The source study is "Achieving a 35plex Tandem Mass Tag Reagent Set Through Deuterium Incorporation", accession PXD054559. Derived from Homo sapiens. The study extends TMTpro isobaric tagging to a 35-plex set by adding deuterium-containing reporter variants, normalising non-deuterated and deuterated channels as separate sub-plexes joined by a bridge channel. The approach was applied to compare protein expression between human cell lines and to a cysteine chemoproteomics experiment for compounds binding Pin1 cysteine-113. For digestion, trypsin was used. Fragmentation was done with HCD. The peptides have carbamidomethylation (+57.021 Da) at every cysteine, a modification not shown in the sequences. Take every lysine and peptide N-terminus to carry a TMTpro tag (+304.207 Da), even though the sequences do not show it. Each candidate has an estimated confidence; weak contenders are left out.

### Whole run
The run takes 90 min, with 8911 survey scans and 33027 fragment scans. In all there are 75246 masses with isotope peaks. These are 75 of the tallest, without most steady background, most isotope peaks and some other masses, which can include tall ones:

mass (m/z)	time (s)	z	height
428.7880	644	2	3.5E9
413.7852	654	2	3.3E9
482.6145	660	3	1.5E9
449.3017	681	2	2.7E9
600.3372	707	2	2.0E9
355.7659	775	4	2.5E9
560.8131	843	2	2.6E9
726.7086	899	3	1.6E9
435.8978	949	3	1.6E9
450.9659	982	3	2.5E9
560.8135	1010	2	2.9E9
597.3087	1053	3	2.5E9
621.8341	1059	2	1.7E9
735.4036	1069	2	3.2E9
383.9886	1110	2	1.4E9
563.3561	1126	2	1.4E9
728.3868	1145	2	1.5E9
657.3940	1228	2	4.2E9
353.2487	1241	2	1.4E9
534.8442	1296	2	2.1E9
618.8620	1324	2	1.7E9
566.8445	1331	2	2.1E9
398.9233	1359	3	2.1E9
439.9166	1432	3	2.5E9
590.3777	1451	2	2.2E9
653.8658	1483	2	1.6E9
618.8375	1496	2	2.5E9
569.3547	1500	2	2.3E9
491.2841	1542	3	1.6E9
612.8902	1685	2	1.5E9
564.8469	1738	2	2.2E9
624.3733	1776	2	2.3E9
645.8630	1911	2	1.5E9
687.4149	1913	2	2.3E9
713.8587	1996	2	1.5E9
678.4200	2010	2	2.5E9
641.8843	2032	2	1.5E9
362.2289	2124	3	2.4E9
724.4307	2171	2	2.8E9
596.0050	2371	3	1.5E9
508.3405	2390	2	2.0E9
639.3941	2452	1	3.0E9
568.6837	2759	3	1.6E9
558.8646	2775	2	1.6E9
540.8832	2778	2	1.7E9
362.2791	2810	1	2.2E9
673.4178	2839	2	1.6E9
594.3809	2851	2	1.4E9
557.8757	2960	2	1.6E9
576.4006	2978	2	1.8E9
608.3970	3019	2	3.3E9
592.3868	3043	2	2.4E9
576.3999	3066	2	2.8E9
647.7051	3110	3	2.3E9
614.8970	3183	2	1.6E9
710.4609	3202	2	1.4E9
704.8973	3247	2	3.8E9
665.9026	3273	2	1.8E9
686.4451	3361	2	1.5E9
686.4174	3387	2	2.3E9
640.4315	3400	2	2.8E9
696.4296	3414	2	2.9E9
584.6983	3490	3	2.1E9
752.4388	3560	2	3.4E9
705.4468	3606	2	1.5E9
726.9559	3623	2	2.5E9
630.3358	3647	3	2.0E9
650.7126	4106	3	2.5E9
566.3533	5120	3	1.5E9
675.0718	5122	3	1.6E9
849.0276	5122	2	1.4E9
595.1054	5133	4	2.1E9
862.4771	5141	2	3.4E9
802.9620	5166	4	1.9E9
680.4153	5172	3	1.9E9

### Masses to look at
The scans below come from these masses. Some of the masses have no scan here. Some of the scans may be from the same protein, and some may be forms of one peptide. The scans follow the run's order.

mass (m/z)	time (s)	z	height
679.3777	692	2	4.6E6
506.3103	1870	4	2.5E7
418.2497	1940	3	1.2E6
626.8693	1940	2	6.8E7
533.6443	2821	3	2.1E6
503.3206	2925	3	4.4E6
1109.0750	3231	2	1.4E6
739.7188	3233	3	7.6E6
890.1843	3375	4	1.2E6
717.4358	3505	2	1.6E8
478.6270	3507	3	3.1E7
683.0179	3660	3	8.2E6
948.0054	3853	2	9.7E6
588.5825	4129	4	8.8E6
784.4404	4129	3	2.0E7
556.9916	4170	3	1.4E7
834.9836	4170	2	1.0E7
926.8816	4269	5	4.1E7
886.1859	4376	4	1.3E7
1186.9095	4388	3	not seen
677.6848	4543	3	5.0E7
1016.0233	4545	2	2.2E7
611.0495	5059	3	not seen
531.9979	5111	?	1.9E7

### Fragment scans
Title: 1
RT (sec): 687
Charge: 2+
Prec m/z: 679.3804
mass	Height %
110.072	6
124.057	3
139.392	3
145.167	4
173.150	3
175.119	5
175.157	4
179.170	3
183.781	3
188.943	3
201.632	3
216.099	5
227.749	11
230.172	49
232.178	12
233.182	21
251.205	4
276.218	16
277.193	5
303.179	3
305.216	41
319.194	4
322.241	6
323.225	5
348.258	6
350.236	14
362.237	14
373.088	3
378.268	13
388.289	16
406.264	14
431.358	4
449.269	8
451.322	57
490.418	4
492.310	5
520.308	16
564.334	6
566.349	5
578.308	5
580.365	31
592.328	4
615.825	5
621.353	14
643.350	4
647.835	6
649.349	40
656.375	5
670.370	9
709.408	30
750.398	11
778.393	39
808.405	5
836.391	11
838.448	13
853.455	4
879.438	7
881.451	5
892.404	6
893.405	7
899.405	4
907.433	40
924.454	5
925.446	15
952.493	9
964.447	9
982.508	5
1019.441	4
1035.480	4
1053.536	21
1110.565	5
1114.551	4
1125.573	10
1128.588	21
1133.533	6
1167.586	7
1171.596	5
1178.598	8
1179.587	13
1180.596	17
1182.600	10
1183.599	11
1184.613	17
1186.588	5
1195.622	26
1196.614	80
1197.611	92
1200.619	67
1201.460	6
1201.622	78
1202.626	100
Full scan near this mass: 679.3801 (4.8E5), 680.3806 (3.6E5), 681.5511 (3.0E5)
Best candidate: GSAEEEK
Probability: 90%
Protein: Spermatogenesis-defective protein 39 homolog (VIPAS39, Q9H9C1)
Marked peaks:
  451.322 y1
  580.365 y2
  709.408 y3
  838.448 y4
  362.237 b1
  449.269 b2
  520.308 b3
  649.349 b4
  778.393 b5
  907.433 b6
  492.310 a3
  621.353 a4
  750.398 a5
  879.438 a6
  670.370 parent-H2O++
  305.216 whole tag

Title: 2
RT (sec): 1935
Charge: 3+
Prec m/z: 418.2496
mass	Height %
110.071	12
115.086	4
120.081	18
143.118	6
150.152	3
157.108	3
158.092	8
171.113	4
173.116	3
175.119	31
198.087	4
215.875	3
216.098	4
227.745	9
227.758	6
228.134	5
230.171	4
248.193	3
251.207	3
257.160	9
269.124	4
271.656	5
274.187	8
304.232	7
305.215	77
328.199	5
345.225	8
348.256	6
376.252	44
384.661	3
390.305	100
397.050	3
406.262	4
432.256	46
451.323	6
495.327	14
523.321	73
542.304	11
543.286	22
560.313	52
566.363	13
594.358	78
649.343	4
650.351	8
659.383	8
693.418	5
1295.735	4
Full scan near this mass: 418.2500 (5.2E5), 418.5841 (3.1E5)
Best candidate: AFAVQSAVR
Probability: 99%
Protein: Ribosome biogenesis protein BMS1 homolog (BMS1, Q14692)
Marked peaks:
  175.119 y1
  274.187 y2
  345.225 y3
  173.116 y3++
  432.256 y4
  560.313 y5
  659.383 y6
  376.252 b1
  523.321 b2
  594.358 b3
  693.418 b4
  157.108 y1-H2O
  158.092 y1-NH3
  257.160 y2-NH3
  328.199 y3-NH3
  542.304 y5-H2O
  543.286 y5-NH3
  271.656 y5-H2O++
  348.256 a1
  495.327 a2
  566.363 a3
  143.118 int(AV-CO)
  171.113 int(AV)
  198.087 int(QS-H2O)
  216.098 int(QS)
  228.134 int(VQ)
  120.081 imm. F
  305.215 whole tag

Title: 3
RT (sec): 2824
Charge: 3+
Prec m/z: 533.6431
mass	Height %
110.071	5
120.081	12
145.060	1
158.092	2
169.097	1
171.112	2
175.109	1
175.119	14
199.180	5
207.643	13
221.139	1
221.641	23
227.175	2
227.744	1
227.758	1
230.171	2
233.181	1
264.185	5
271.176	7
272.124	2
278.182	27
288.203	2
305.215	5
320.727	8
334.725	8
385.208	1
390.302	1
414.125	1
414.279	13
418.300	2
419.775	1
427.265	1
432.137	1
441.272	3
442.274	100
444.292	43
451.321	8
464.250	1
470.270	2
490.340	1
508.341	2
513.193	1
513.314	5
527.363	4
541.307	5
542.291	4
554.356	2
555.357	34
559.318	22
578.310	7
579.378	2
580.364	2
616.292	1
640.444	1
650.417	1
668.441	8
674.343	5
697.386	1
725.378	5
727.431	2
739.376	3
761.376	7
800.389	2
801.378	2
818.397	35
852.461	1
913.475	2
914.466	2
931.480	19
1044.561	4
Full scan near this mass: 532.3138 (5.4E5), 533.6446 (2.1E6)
Best candidate: HLLLGSDN(+0.98)GVIR
Probability: 99%
Protein: WD repeat-containing protein 81 (WDR81, Q562E7)
Marked peaks:
  175.119 y1
  288.203 y2
  444.292 y4
  559.318 y5
  674.343 y6
  761.376 y7
  818.397 y8
  931.480 y9
  1044.561 y10
  442.274 b1
  221.641 b1++
  555.357 b2
  278.182 b2++
  668.441 b3
  334.725 b3++
  419.775 b5++
  578.310 b8++
  158.092 y1-NH3
  271.176 y2-NH3
  427.265 y4-NH3
  542.291 y5-NH3
  800.389 y8-H2O
  801.378 y8-NH3
  913.475 y9-H2O
  914.466 y9-NH3
  414.279 a1
  527.363 a2
  640.444 a3
  145.060 int(GS)
  171.112 int(LG)
  199.180 int(LL-CO)
  227.175 int(LL)
  272.124 int(N(+0.98)GV)
  385.208 int(N(+0.98)GVI)
  110.071 imm. H
  305.215 whole tag

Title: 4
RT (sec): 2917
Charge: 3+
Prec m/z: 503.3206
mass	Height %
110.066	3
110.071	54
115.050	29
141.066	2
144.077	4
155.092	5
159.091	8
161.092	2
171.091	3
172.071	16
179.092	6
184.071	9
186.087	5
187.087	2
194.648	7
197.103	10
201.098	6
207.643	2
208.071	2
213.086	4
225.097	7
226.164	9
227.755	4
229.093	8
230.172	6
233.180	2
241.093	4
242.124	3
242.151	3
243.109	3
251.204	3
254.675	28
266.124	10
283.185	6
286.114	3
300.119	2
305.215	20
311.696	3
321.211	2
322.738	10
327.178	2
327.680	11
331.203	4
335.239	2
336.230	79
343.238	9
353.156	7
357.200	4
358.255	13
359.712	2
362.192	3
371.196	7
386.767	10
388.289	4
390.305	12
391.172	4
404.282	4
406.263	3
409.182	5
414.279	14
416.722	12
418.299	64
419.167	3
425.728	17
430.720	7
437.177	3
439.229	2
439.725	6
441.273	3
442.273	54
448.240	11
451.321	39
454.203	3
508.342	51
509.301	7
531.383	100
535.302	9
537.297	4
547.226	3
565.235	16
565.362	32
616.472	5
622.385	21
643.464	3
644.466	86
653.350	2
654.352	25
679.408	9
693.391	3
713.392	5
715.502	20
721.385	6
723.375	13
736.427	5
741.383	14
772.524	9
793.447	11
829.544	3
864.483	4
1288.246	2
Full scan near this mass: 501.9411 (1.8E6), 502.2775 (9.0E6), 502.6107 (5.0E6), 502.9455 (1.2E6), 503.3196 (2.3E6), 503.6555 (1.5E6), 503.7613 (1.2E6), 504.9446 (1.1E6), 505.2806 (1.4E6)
Best candidate: LILAGGGGGGK
Probability: 99%
Protein: Transcription factor SOX-4 (SOX4, Q06945)
Marked peaks:
  451.321 y1
  226.164 y1++
  508.342 y2
  254.675 y2++
  565.362 y3
  283.185 y3++
  622.385 y4
  311.696 y4++
  679.408 y5
  736.427 y6
  793.447 y7
  864.483 y8
  418.299 b1
  531.383 b2
  644.466 b3
  715.502 b4
  772.524 b5
  829.544 b6
  390.305 a1
  616.472 a3
  115.050 int(GG)
  172.071 int(GGG)
  186.087 int(AGG)
  229.093 int(GGGG)
  242.151 int(LAG)
  243.109 int(AGGG)
  305.215 whole tag

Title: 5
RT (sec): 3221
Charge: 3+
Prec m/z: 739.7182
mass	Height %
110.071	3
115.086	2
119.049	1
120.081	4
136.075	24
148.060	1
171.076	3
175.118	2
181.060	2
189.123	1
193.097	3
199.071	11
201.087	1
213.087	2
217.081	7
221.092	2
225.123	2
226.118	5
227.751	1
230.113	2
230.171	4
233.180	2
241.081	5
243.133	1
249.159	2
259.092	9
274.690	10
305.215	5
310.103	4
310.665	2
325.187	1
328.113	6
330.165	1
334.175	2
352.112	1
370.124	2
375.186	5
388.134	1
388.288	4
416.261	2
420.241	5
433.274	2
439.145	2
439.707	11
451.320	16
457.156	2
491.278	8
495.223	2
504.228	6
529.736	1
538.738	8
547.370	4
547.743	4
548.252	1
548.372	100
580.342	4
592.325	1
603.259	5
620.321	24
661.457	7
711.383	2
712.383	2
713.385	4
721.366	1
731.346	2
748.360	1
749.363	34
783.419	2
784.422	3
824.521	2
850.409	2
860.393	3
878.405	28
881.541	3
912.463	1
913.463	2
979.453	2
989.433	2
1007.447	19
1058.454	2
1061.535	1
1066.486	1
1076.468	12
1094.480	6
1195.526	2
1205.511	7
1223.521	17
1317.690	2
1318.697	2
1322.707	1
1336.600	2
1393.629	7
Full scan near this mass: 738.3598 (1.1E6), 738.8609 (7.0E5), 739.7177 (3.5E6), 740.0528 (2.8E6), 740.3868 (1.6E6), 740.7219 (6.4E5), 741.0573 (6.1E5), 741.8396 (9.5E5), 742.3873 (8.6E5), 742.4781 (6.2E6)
Best candidate: DAEEEESELGYIPK
Probability: 99%
Protein: YLP motif-containing protein 1 (YLPM1, P49750)
Marked peaks:
  451.320 y1
  548.372 y2
  274.690 y2++
  661.457 y3
  824.521 y4
  881.541 y5
  420.241 b1
  491.278 b2
  620.321 b3
  749.363 b4
  878.405 b5
  1007.447 b6
  1094.480 b7
  1223.521 b8
  1336.600 b9
  1393.629 b10
  1322.707 y9-NH3
  731.346 b4-H2O
  860.393 b5-H2O
  989.433 b6-H2O
  1076.468 b7-H2O
  1205.511 b8-H2O
  592.325 a3
  721.366 a4
  850.409 a5
  979.453 a6
  1066.486 a7
  1195.526 a8
  193.097 int(GY-CO)
  199.071 int(ES-H2O)
  201.087 int(AE)
  217.081 int(ES)
  221.092 int(GY)
  225.123 int(EL-H2O)
  241.081 int(EE-H2O)
  243.133 int(EL)
  259.092 int(EE)
  330.165 int(SEL)
  334.175 int(LGY)
  370.124 int(EEE-H2O)
  388.134 int(EEE)
  136.075 imm. Y
  305.215 whole tag

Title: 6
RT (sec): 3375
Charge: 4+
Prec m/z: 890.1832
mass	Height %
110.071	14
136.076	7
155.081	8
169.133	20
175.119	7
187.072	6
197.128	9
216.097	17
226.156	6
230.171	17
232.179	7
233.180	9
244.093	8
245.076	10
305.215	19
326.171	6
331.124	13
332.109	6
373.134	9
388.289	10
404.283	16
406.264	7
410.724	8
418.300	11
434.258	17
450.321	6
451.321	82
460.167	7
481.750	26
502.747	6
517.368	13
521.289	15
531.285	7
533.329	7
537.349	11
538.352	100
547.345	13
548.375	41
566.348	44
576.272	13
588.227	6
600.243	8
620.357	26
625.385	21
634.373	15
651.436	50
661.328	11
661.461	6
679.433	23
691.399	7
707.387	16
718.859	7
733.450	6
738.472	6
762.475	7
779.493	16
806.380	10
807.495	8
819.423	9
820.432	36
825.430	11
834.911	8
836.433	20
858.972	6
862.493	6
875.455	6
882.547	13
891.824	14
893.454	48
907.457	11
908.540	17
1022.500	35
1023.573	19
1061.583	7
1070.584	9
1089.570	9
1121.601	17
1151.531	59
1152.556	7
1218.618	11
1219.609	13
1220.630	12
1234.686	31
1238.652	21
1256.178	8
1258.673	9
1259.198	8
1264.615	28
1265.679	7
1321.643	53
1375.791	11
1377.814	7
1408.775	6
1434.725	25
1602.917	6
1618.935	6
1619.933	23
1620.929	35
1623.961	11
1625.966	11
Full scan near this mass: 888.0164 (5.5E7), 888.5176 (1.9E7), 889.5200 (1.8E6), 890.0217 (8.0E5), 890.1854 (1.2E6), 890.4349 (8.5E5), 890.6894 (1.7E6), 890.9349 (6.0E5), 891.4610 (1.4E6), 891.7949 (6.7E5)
Best candidate: SEVSEGPVEPSNWDQNVQSM(+15.99)ETQIDK
Probability: 90%
Protein: YLP motif-containing protein 1 (YLPM1, P49750)
Marked peaks:
  451.321 y1
  566.348 y2
  679.433 y3
  807.495 y4
  908.540 y5
  521.289 b2
  620.357 b3
  707.387 b4
  836.433 b5
  893.454 b6
  1089.570 b8
  1218.618 b9
  1061.583 a8
  326.171 int(PVE)
  600.243 int(PSNWD)
  305.215 whole tag

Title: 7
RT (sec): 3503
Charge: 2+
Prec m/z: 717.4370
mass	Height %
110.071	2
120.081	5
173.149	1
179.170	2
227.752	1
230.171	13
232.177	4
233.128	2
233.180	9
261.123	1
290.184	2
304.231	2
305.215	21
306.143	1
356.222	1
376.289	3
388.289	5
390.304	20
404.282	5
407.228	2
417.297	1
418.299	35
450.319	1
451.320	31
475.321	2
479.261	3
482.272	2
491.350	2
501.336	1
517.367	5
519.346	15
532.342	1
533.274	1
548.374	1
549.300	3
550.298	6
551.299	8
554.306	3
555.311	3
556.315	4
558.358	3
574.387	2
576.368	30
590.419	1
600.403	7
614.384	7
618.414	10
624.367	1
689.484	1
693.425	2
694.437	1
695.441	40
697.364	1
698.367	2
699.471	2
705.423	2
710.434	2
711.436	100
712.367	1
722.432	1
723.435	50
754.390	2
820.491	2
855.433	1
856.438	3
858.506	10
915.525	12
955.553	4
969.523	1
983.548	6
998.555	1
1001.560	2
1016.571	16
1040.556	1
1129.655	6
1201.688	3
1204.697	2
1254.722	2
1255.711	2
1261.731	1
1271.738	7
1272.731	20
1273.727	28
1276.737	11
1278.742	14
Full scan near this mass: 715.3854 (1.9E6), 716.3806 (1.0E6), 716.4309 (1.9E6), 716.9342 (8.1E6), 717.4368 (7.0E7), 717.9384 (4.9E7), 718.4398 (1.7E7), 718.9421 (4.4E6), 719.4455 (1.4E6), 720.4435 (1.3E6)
Best candidate: LTGFPYK
Probability: 99%
Protein: Ribosome biogenesis protein BMS1 homolog (BMS1, Q14692)
Marked peaks:
  451.320 y1
  614.384 y2
  711.436 y3
  858.506 y4
  915.525 y5
  1016.571 y6
  418.299 b1
  519.346 b2
  576.368 b3
  723.435 b4
  820.491 b5
  983.548 b6
  693.425 y3-H2O
  998.555 y6-H2O
  501.336 b2-H2O
  558.358 b3-H2O
  705.423 b4-H2O
  390.304 a1
  491.350 a2
  548.374 a3
  695.441 a4
  955.553 a6
  233.128 int(PY-CO)
  261.123 int(PY)
  306.143 int(TGF)
  120.081 imm. F
  305.215 whole tag

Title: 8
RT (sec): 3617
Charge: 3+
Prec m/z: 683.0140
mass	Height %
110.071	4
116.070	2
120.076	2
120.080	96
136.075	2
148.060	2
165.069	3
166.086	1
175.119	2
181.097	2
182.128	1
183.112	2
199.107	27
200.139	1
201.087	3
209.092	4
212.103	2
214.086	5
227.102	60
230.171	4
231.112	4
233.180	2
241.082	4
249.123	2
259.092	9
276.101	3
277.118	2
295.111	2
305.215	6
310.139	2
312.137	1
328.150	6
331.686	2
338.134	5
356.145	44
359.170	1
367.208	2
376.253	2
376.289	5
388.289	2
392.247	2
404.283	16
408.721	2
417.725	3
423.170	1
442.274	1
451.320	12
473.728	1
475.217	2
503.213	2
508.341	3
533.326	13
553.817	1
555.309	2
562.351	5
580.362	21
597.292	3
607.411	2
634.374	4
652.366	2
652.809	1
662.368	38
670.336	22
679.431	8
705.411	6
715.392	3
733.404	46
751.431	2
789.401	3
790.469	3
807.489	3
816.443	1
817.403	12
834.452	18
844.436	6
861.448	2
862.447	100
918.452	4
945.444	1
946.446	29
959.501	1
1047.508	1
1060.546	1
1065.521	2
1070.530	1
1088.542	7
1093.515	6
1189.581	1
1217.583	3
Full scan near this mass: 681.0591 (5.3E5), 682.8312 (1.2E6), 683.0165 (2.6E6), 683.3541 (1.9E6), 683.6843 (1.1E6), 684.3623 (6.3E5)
Best candidate: SYDFEFM(+15.99)QVEK
Probability: 99%
Protein: Vacuolar protein sorting-associated protein 26A (VPS26A, O75436)
Marked peaks:
  451.320 y1
  580.362 y2
  679.431 y3
  807.489 y4
  392.247 b1
  555.309 b2
  670.336 b3
  817.403 b4
  946.446 b5
  1093.515 b6
  562.351 y2-H2O
  790.469 y4-NH3
  918.452 a5
  1065.521 a6
  423.170 int(FM(+15.99)Q)
  120.080 imm. F
  136.075 imm. Y
  305.215 whole tag

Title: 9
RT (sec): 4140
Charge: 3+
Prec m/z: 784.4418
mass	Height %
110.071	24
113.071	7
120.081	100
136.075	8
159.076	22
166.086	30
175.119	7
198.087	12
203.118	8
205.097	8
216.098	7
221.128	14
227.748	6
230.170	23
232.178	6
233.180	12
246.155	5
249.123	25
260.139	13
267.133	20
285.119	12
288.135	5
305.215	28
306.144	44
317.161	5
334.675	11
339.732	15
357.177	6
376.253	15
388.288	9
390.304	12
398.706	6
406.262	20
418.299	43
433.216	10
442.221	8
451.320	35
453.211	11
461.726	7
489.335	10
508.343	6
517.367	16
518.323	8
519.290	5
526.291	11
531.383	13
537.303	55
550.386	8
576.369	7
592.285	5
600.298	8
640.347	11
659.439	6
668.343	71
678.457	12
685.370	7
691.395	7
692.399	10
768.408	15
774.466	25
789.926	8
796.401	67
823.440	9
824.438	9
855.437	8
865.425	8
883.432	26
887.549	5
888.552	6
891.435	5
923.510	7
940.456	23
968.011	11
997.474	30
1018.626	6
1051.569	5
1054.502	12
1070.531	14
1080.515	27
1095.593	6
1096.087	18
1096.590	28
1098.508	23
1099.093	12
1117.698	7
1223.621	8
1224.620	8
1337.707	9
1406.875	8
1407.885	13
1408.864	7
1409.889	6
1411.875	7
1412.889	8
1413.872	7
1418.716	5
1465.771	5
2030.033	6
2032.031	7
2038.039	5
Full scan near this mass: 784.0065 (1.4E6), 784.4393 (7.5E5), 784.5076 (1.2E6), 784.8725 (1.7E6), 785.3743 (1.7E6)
Best candidate: LLQDLQLGDEEDARK
Probability: 90%
Protein: Ribosome biogenesis protein BMS1 homolog (BMS1, Q14692)
Marked peaks:
  451.320 y1
  678.457 y3
  339.732 y3++
  1051.569 y6
  526.291 y6++
  1223.621 y8
  418.299 b1
  531.383 b2
  659.439 b3
  774.466 b4
  887.549 b5
  390.304 a1
  305.215 whole tag
  888.552 b5 M+1
  1224.620 y8 M+1

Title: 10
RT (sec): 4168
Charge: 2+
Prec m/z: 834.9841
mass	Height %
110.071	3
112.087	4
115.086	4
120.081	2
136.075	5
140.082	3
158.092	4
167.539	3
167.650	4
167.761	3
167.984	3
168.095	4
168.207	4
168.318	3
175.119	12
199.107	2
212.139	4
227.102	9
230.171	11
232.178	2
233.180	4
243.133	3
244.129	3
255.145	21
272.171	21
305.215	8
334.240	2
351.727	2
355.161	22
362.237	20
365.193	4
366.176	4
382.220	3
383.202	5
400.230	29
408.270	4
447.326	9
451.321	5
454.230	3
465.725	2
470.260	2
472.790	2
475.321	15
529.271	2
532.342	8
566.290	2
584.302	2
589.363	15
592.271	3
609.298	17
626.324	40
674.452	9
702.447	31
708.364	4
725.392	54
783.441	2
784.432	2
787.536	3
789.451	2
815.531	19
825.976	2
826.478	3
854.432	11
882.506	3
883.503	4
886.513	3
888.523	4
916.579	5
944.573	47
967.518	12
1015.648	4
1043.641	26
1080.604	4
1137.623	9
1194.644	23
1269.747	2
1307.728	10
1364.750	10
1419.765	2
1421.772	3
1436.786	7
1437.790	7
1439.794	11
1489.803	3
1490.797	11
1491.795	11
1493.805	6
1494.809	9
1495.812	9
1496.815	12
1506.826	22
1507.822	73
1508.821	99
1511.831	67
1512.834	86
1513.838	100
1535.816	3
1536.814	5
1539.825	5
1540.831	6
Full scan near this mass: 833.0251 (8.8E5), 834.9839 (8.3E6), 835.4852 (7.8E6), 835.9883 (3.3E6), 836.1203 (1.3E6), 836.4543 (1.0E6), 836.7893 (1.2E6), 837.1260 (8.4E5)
Best candidate: GLGGLLEVPEQPR
Probability: 99%
Protein: WD repeat-containing protein 81 (WDR81, Q562E7)
Marked peaks:
  175.119 y1
  272.171 y2
  400.230 y3
  529.271 y4
  626.324 y5
  725.392 y6
  854.432 y7
  967.518 y8
  1080.604 y9
  1137.623 y10
  1194.644 y11
  1307.728 y12
  362.237 b1
  475.321 b2
  532.342 b3
  589.363 b4
  702.447 b5
  815.531 b6
  944.573 b7
  1043.641 b8
  1269.747 b10
  158.092 y1-NH3
  255.145 y2-NH3
  382.220 y3-H2O
  383.202 y3-NH3
  609.298 y5-NH3
  708.364 y6-NH3
  334.240 a1
  447.326 a2
  674.452 a5
  787.536 a6
  916.579 a7
  1015.648 a8
  825.976 parent-H2O++
  826.478 parent-NH3++
  355.161 int(PEQ)
  454.230 int(VPEQ)
  112.087 imm. R-NH3
  305.215 whole tag

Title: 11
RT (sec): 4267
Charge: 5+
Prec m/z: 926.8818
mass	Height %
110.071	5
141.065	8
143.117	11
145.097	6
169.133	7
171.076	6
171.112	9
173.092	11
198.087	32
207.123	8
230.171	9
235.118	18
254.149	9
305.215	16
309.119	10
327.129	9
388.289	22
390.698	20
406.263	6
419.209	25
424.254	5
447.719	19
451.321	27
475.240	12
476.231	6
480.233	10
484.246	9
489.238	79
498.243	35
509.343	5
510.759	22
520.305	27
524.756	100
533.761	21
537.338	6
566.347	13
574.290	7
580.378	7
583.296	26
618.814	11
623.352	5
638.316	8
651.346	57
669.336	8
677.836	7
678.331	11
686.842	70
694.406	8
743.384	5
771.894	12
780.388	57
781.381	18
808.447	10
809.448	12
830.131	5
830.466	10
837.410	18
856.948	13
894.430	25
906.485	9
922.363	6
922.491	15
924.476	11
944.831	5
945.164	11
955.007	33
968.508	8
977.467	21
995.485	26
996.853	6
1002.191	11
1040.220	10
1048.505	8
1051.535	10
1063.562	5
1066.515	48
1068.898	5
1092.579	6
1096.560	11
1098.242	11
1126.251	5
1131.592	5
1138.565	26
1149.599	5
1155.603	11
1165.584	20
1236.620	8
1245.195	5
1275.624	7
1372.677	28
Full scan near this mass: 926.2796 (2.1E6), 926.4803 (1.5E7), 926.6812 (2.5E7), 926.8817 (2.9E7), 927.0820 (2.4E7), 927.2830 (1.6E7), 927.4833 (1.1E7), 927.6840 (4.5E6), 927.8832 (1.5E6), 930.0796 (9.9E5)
Best candidate: TGGMEGGTAVATSSLTADNDFKPVGIGLPHSENNQDK picked at isotope +2
Probability: 95%
Other possibilities: TGGMEGGTAVATSSLTADN(+0.98)DFKPVGIGLPHSENNQDK picked at isotope +1 (confidence 5%)
Protein: YLP motif-containing protein 1 (YLPM1, P49750)
Marked peaks (first sequence):
  451.321 y1
  566.347 y2
  694.406 y3
  808.447 y4
  922.491 y5
  1051.535 y6
  1138.565 y7
  1275.624 y8
  638.316 y8++
  1372.677 y9
  686.842 y9++
  743.384 y10++
  771.894 y11++
  856.948 y13++
  906.485 y14++
  955.007 y15++
  830.131 y17+++
  944.831 y20+++
  968.508 y21+++
  1002.191 y22+++
  1068.898 y24+++
  1131.592 y26+++
  406.263 b1
  520.305 b3
  651.346 b4
  780.388 b5
  837.410 b6
  894.430 b7
  995.485 b8
  1066.515 b9
  1165.584 b10
  1236.620 b11
  677.836 y9-H2O++
  678.331 y9-NH3++
  977.467 b8-H2O
  1048.505 b9-H2O
  623.352 a4
  143.117 int(AV-CO)
  145.097 int(TA-CO)
  171.112 int(AV)
  173.092 int(TA)
  207.123 int(PH-CO)
  235.118 int(PH)
  254.149 int(PVG)
  424.254 int(PVGIG)
  537.338 int(PVGIGL)
  580.378 int(FK)
  809.448 int(NDFK)
  110.071 imm. H
  305.215 whole tag
  830.466 y17+++ M+1
  945.164 y20+++ M+1

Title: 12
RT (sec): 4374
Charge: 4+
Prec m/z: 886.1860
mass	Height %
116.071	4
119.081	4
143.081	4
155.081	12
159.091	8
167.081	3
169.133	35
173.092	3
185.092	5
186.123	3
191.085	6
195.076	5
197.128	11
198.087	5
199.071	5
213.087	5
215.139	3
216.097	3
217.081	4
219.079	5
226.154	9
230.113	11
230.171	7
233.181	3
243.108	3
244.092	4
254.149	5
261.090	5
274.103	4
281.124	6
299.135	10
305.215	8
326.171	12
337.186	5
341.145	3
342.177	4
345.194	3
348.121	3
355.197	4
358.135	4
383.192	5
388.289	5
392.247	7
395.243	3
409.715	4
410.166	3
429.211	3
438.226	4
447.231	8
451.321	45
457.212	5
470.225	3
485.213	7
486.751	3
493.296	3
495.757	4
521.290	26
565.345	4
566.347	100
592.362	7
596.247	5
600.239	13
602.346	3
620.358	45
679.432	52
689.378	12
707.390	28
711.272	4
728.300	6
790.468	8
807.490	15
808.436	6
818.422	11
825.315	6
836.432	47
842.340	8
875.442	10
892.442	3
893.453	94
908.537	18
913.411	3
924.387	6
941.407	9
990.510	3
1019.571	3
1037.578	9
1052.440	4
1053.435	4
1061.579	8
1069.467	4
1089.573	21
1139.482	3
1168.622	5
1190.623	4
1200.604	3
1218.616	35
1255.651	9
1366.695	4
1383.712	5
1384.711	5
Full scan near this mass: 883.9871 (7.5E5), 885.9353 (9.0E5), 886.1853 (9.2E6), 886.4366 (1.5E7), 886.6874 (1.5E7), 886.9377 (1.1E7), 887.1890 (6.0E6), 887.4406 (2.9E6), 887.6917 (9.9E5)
Against scan 6, this peptide measures about 15.99 Da lighter. Shared peaks include that scan's b6, b8, b9, y1, y2, y3, y4 and y5.
Best candidate: SEVSEGPVEPSNWDQNVQSMETQIDK
Probability: 99%
Protein: YLP motif-containing protein 1 (YLPM1, P49750)
Marked peaks:
  451.321 y1
  566.347 y2
  679.432 y3
  807.490 y4
  908.537 y5
  1037.578 y6
  1168.622 y7
  1255.651 y8
  1383.712 y9
  392.247 b1
  521.290 b2
  620.358 b3
  707.390 b4
  836.432 b5
  893.453 b6
  990.510 b7
  1089.573 b8
  1218.616 b9
  790.468 y4-NH3
  395.243 y4-H2O++
  1019.571 y6-H2O
  1366.695 y9-NH3
  602.346 b3-H2O
  689.378 b4-H2O
  818.422 b5-H2O
  875.442 b6-H2O
  1200.604 b9-H2O
  493.296 a2
  592.362 a3
  808.436 a5
  1061.579 a8
  1190.623 a9
  155.081 int(GP)
  167.081 int(PS-H2O)
  169.133 int(PV-CO)
  185.092 int(PS)
  191.085 int(SM-CO)
  197.128 int(PV)
  198.087 int(QS-H2O)
  199.071 int(SE-H2O)
  216.097 int(QS)
  217.081 int(SE)
  219.079 int(SM)
  230.113 int(TQ)
  243.108 int(QN)
  244.092 int(DQ)
  254.149 int(GPV)
  261.090 int(ME)
  274.103 int(SEG)
  281.124 int(PSN-H2O)
  299.135 int(PSN)
  326.171 int(PVE)
  342.177 int(QNV)
  348.121 int(SME)
  358.135 int(DQN)
  383.192 int(EGPV)
  429.211 int(NVQS)
  485.213 int(PSNW)
  600.239 int(PSNWD)
  728.300 int(PSNWDQ)
  159.091 imm. W
  305.215 whole tag
  1384.711 y9 M+1

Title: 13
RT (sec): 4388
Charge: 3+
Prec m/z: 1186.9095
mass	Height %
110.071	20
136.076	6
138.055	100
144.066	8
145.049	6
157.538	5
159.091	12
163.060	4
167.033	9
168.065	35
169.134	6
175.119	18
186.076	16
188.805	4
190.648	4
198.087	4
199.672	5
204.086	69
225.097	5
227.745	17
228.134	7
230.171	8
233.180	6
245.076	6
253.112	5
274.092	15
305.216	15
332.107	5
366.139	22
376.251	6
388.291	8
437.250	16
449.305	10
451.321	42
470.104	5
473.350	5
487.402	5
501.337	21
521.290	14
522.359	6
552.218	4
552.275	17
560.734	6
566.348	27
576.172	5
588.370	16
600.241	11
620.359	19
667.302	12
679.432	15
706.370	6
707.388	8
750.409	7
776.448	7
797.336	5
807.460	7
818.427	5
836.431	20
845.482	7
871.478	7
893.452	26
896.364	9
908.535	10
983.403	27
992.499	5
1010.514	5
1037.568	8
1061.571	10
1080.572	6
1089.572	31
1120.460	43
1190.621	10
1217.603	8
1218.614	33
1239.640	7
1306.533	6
Best candidate: SEVSEGPVEPSNWDQNVQSM(+15.99)ETQIDK picked at isotope +1
Probability: 40%
Other possibilities: SEVSEGPVEPSNWDQN(+0.98)VQSM(+15.99)ETQIDK (confidence 20%); SEVSEGPVEPSN(+0.98)WDQNVQSM(+15.99)ETQIDK (confidence 20%)
Protein: YLP motif-containing protein 1 (YLPM1, P49750), if the peptide is right
Marked peaks (first sequence):
  451.321 y1
  566.348 y2
  679.432 y3
  908.535 y5
  1037.568 y6
  521.290 b2
  620.359 b3
  707.388 b4
  836.431 b5
  893.452 b6
  1089.572 b8
  1218.614 b9
  818.427 b5-H2O
  1061.571 a8
  1190.621 a9
  600.241 int(PSNWD)
  159.091 imm. W
  305.216 whole tag

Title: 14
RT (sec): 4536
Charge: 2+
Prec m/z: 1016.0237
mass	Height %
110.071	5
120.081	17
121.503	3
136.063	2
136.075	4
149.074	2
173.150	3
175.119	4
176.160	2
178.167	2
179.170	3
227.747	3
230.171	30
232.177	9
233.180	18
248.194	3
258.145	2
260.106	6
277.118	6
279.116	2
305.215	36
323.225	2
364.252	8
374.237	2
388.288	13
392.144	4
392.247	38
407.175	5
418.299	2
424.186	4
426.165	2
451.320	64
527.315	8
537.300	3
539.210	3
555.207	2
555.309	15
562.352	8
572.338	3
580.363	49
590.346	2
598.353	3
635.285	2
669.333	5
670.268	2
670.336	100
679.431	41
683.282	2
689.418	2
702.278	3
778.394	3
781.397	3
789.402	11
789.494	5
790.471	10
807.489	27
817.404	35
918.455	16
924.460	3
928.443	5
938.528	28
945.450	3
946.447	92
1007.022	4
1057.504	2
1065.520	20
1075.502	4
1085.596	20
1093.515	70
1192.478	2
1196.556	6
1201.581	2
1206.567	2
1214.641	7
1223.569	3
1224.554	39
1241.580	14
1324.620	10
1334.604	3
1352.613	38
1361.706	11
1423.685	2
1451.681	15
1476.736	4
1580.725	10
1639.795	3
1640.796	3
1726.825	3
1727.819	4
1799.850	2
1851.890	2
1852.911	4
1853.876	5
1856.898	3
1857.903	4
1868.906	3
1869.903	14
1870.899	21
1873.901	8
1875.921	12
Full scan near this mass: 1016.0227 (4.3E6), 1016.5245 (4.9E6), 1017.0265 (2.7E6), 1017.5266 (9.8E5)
Against scan 8, this peptide measures about 15.99 Da lighter. Recurring here: that scan's b3, b4, b5, b6, y1, y2, y3 and y4.
Best candidate: SYDFEFMQVEK
Probability: 99%
Protein: Vacuolar protein sorting-associated protein 26A (VPS26A, O75436)
Marked peaks:
  451.320 y1
  580.363 y2
  679.431 y3
  807.489 y4
  938.528 y5
  1085.596 y6
  1214.641 y7
  1361.706 y8
  1476.736 y9
  1639.795 y10
  392.247 b1
  555.309 b2
  670.336 b3
  817.404 b4
  946.447 b5
  1093.515 b6
  1224.554 b7
  1352.613 b8
  1451.681 b9
  1580.725 b10
  562.352 y2-H2O
  537.300 b2-H2O
  928.443 b5-H2O
  1075.502 b6-H2O
  1334.604 b8-H2O
  364.252 a1
  527.315 a2
  918.455 a5
  1065.520 a6
  1196.556 a7
  1324.620 a8
  1423.685 a9
  1007.022 parent-H2O++
  260.106 int(MQ)
  277.118 int(FE)
  279.116 int(FM)
  392.144 int(DFE)
  407.175 int(FMQ)
  424.186 int(FEF)
  426.165 int(YDF)
  539.210 int(DFEF)
  555.207 int(YDFE)
  120.081 imm. F
  136.075 imm. Y
  305.215 whole tag
  1640.796 y10 M+1

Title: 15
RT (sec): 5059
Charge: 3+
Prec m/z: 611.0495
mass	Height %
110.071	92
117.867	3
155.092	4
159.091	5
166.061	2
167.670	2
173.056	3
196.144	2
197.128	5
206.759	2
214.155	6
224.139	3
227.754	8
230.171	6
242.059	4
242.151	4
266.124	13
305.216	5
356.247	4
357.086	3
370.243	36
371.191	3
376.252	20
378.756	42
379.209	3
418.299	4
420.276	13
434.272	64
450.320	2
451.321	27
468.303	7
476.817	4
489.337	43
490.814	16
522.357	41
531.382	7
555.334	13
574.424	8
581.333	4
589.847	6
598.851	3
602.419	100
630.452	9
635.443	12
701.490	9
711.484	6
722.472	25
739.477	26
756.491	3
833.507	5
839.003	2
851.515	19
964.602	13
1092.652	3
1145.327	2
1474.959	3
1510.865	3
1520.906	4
Best candidate: ALLHQLESLAK
Probability: 99%
Protein: Transcription intermediary factor 1-alpha (TRIM24, O15164)
Marked peaks:
  451.321 y1
  522.357 y2
  635.443 y3
  722.472 y4
  851.515 y5
  964.602 y6
  1092.652 y7
  376.252 b1
  489.337 b2
  602.419 b3
  739.477 b4
  370.243 b4++
  434.272 b5++
  490.814 b6++
  555.334 b7++
  598.851 b8++
  833.507 y5-H2O
  589.847 b8-H2O++
  574.424 a3
  711.484 a4
  214.155 int(QL-CO)
  242.151 int(QL)
  266.124 int(HQ)
  371.191 int(QLE)
  379.209 int(LHQ)
  110.071 imm. H
  305.216 whole tag

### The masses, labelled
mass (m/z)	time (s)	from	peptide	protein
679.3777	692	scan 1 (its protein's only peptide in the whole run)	GSAEEEK	VIPAS39 (rests on one peptide)
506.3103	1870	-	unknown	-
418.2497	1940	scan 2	AFAVQSAVR	BMS1
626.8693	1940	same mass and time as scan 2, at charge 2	AFAVQSAVR	BMS1
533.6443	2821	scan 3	HLLLGSDN(+0.98)GVIR	WDR81
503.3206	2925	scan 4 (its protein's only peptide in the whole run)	LILAGGGGGGK	SOX4 (rests on one peptide)
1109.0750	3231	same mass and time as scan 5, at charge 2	DAEEEESELGYIPK	YLPM1
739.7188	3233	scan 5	DAEEEESELGYIPK	YLPM1
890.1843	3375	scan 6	SEVSEGPVEPSNWDQNVQSM(+15.99)ETQIDK	YLPM1
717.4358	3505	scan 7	LTGFPYK	BMS1
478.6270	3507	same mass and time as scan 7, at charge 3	LTGFPYK	BMS1
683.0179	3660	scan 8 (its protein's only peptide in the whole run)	SYDFEFM(+15.99)QVEK	VPS26A (rests on one peptide)
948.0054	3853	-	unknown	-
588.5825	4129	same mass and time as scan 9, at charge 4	LLQDLQLGDEEDARK	BMS1
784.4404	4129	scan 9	LLQDLQLGDEEDARK	BMS1
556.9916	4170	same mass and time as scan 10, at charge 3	GLGGLLEVPEQPR	WDR81
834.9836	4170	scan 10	GLGGLLEVPEQPR	WDR81
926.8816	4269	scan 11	TGGMEGGTAVATSSLTADNDFKPVGIGLPHSENNQDK picked at isotope +2	YLPM1
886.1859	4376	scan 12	SEVSEGPVEPSNWDQNVQSMETQIDK	YLPM1
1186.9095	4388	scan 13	SEVSEGPVEPSNWDQNVQSM(+15.99)ETQIDK picked at isotope +1 (only a guess)	YLPM1, if the peptide is right
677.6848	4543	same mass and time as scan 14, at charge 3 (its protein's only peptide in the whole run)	SYDFEFMQVEK	VPS26A (rests on one peptide)
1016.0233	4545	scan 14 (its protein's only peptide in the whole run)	SYDFEFMQVEK	VPS26A (rests on one peptide)
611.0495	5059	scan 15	ALLHQLESLAK	TRIM24
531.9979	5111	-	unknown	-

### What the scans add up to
- Scans 2, 7 and 9: 3 peptides of Ribosome biogenesis protein BMS1 homolog (BMS1, Q14692). These scans cover residues 25-39, 44-52 and 1029-1035 of its 1282 residues.
- Scans 3 and 10: 2 peptides of WD repeat-containing protein 81 (WDR81, Q562E7). These scans cover residues 744-756 and 1927-1938 of its 1941 residues.
- Scans 5, 6, 11 and 12: 3 peptides of YLP motif-containing protein 1 (YLPM1, P49750). These scans cover residues 912-937, 962-998 and 2029-2042 of its 2146 residues. Scan 13 may belong here too.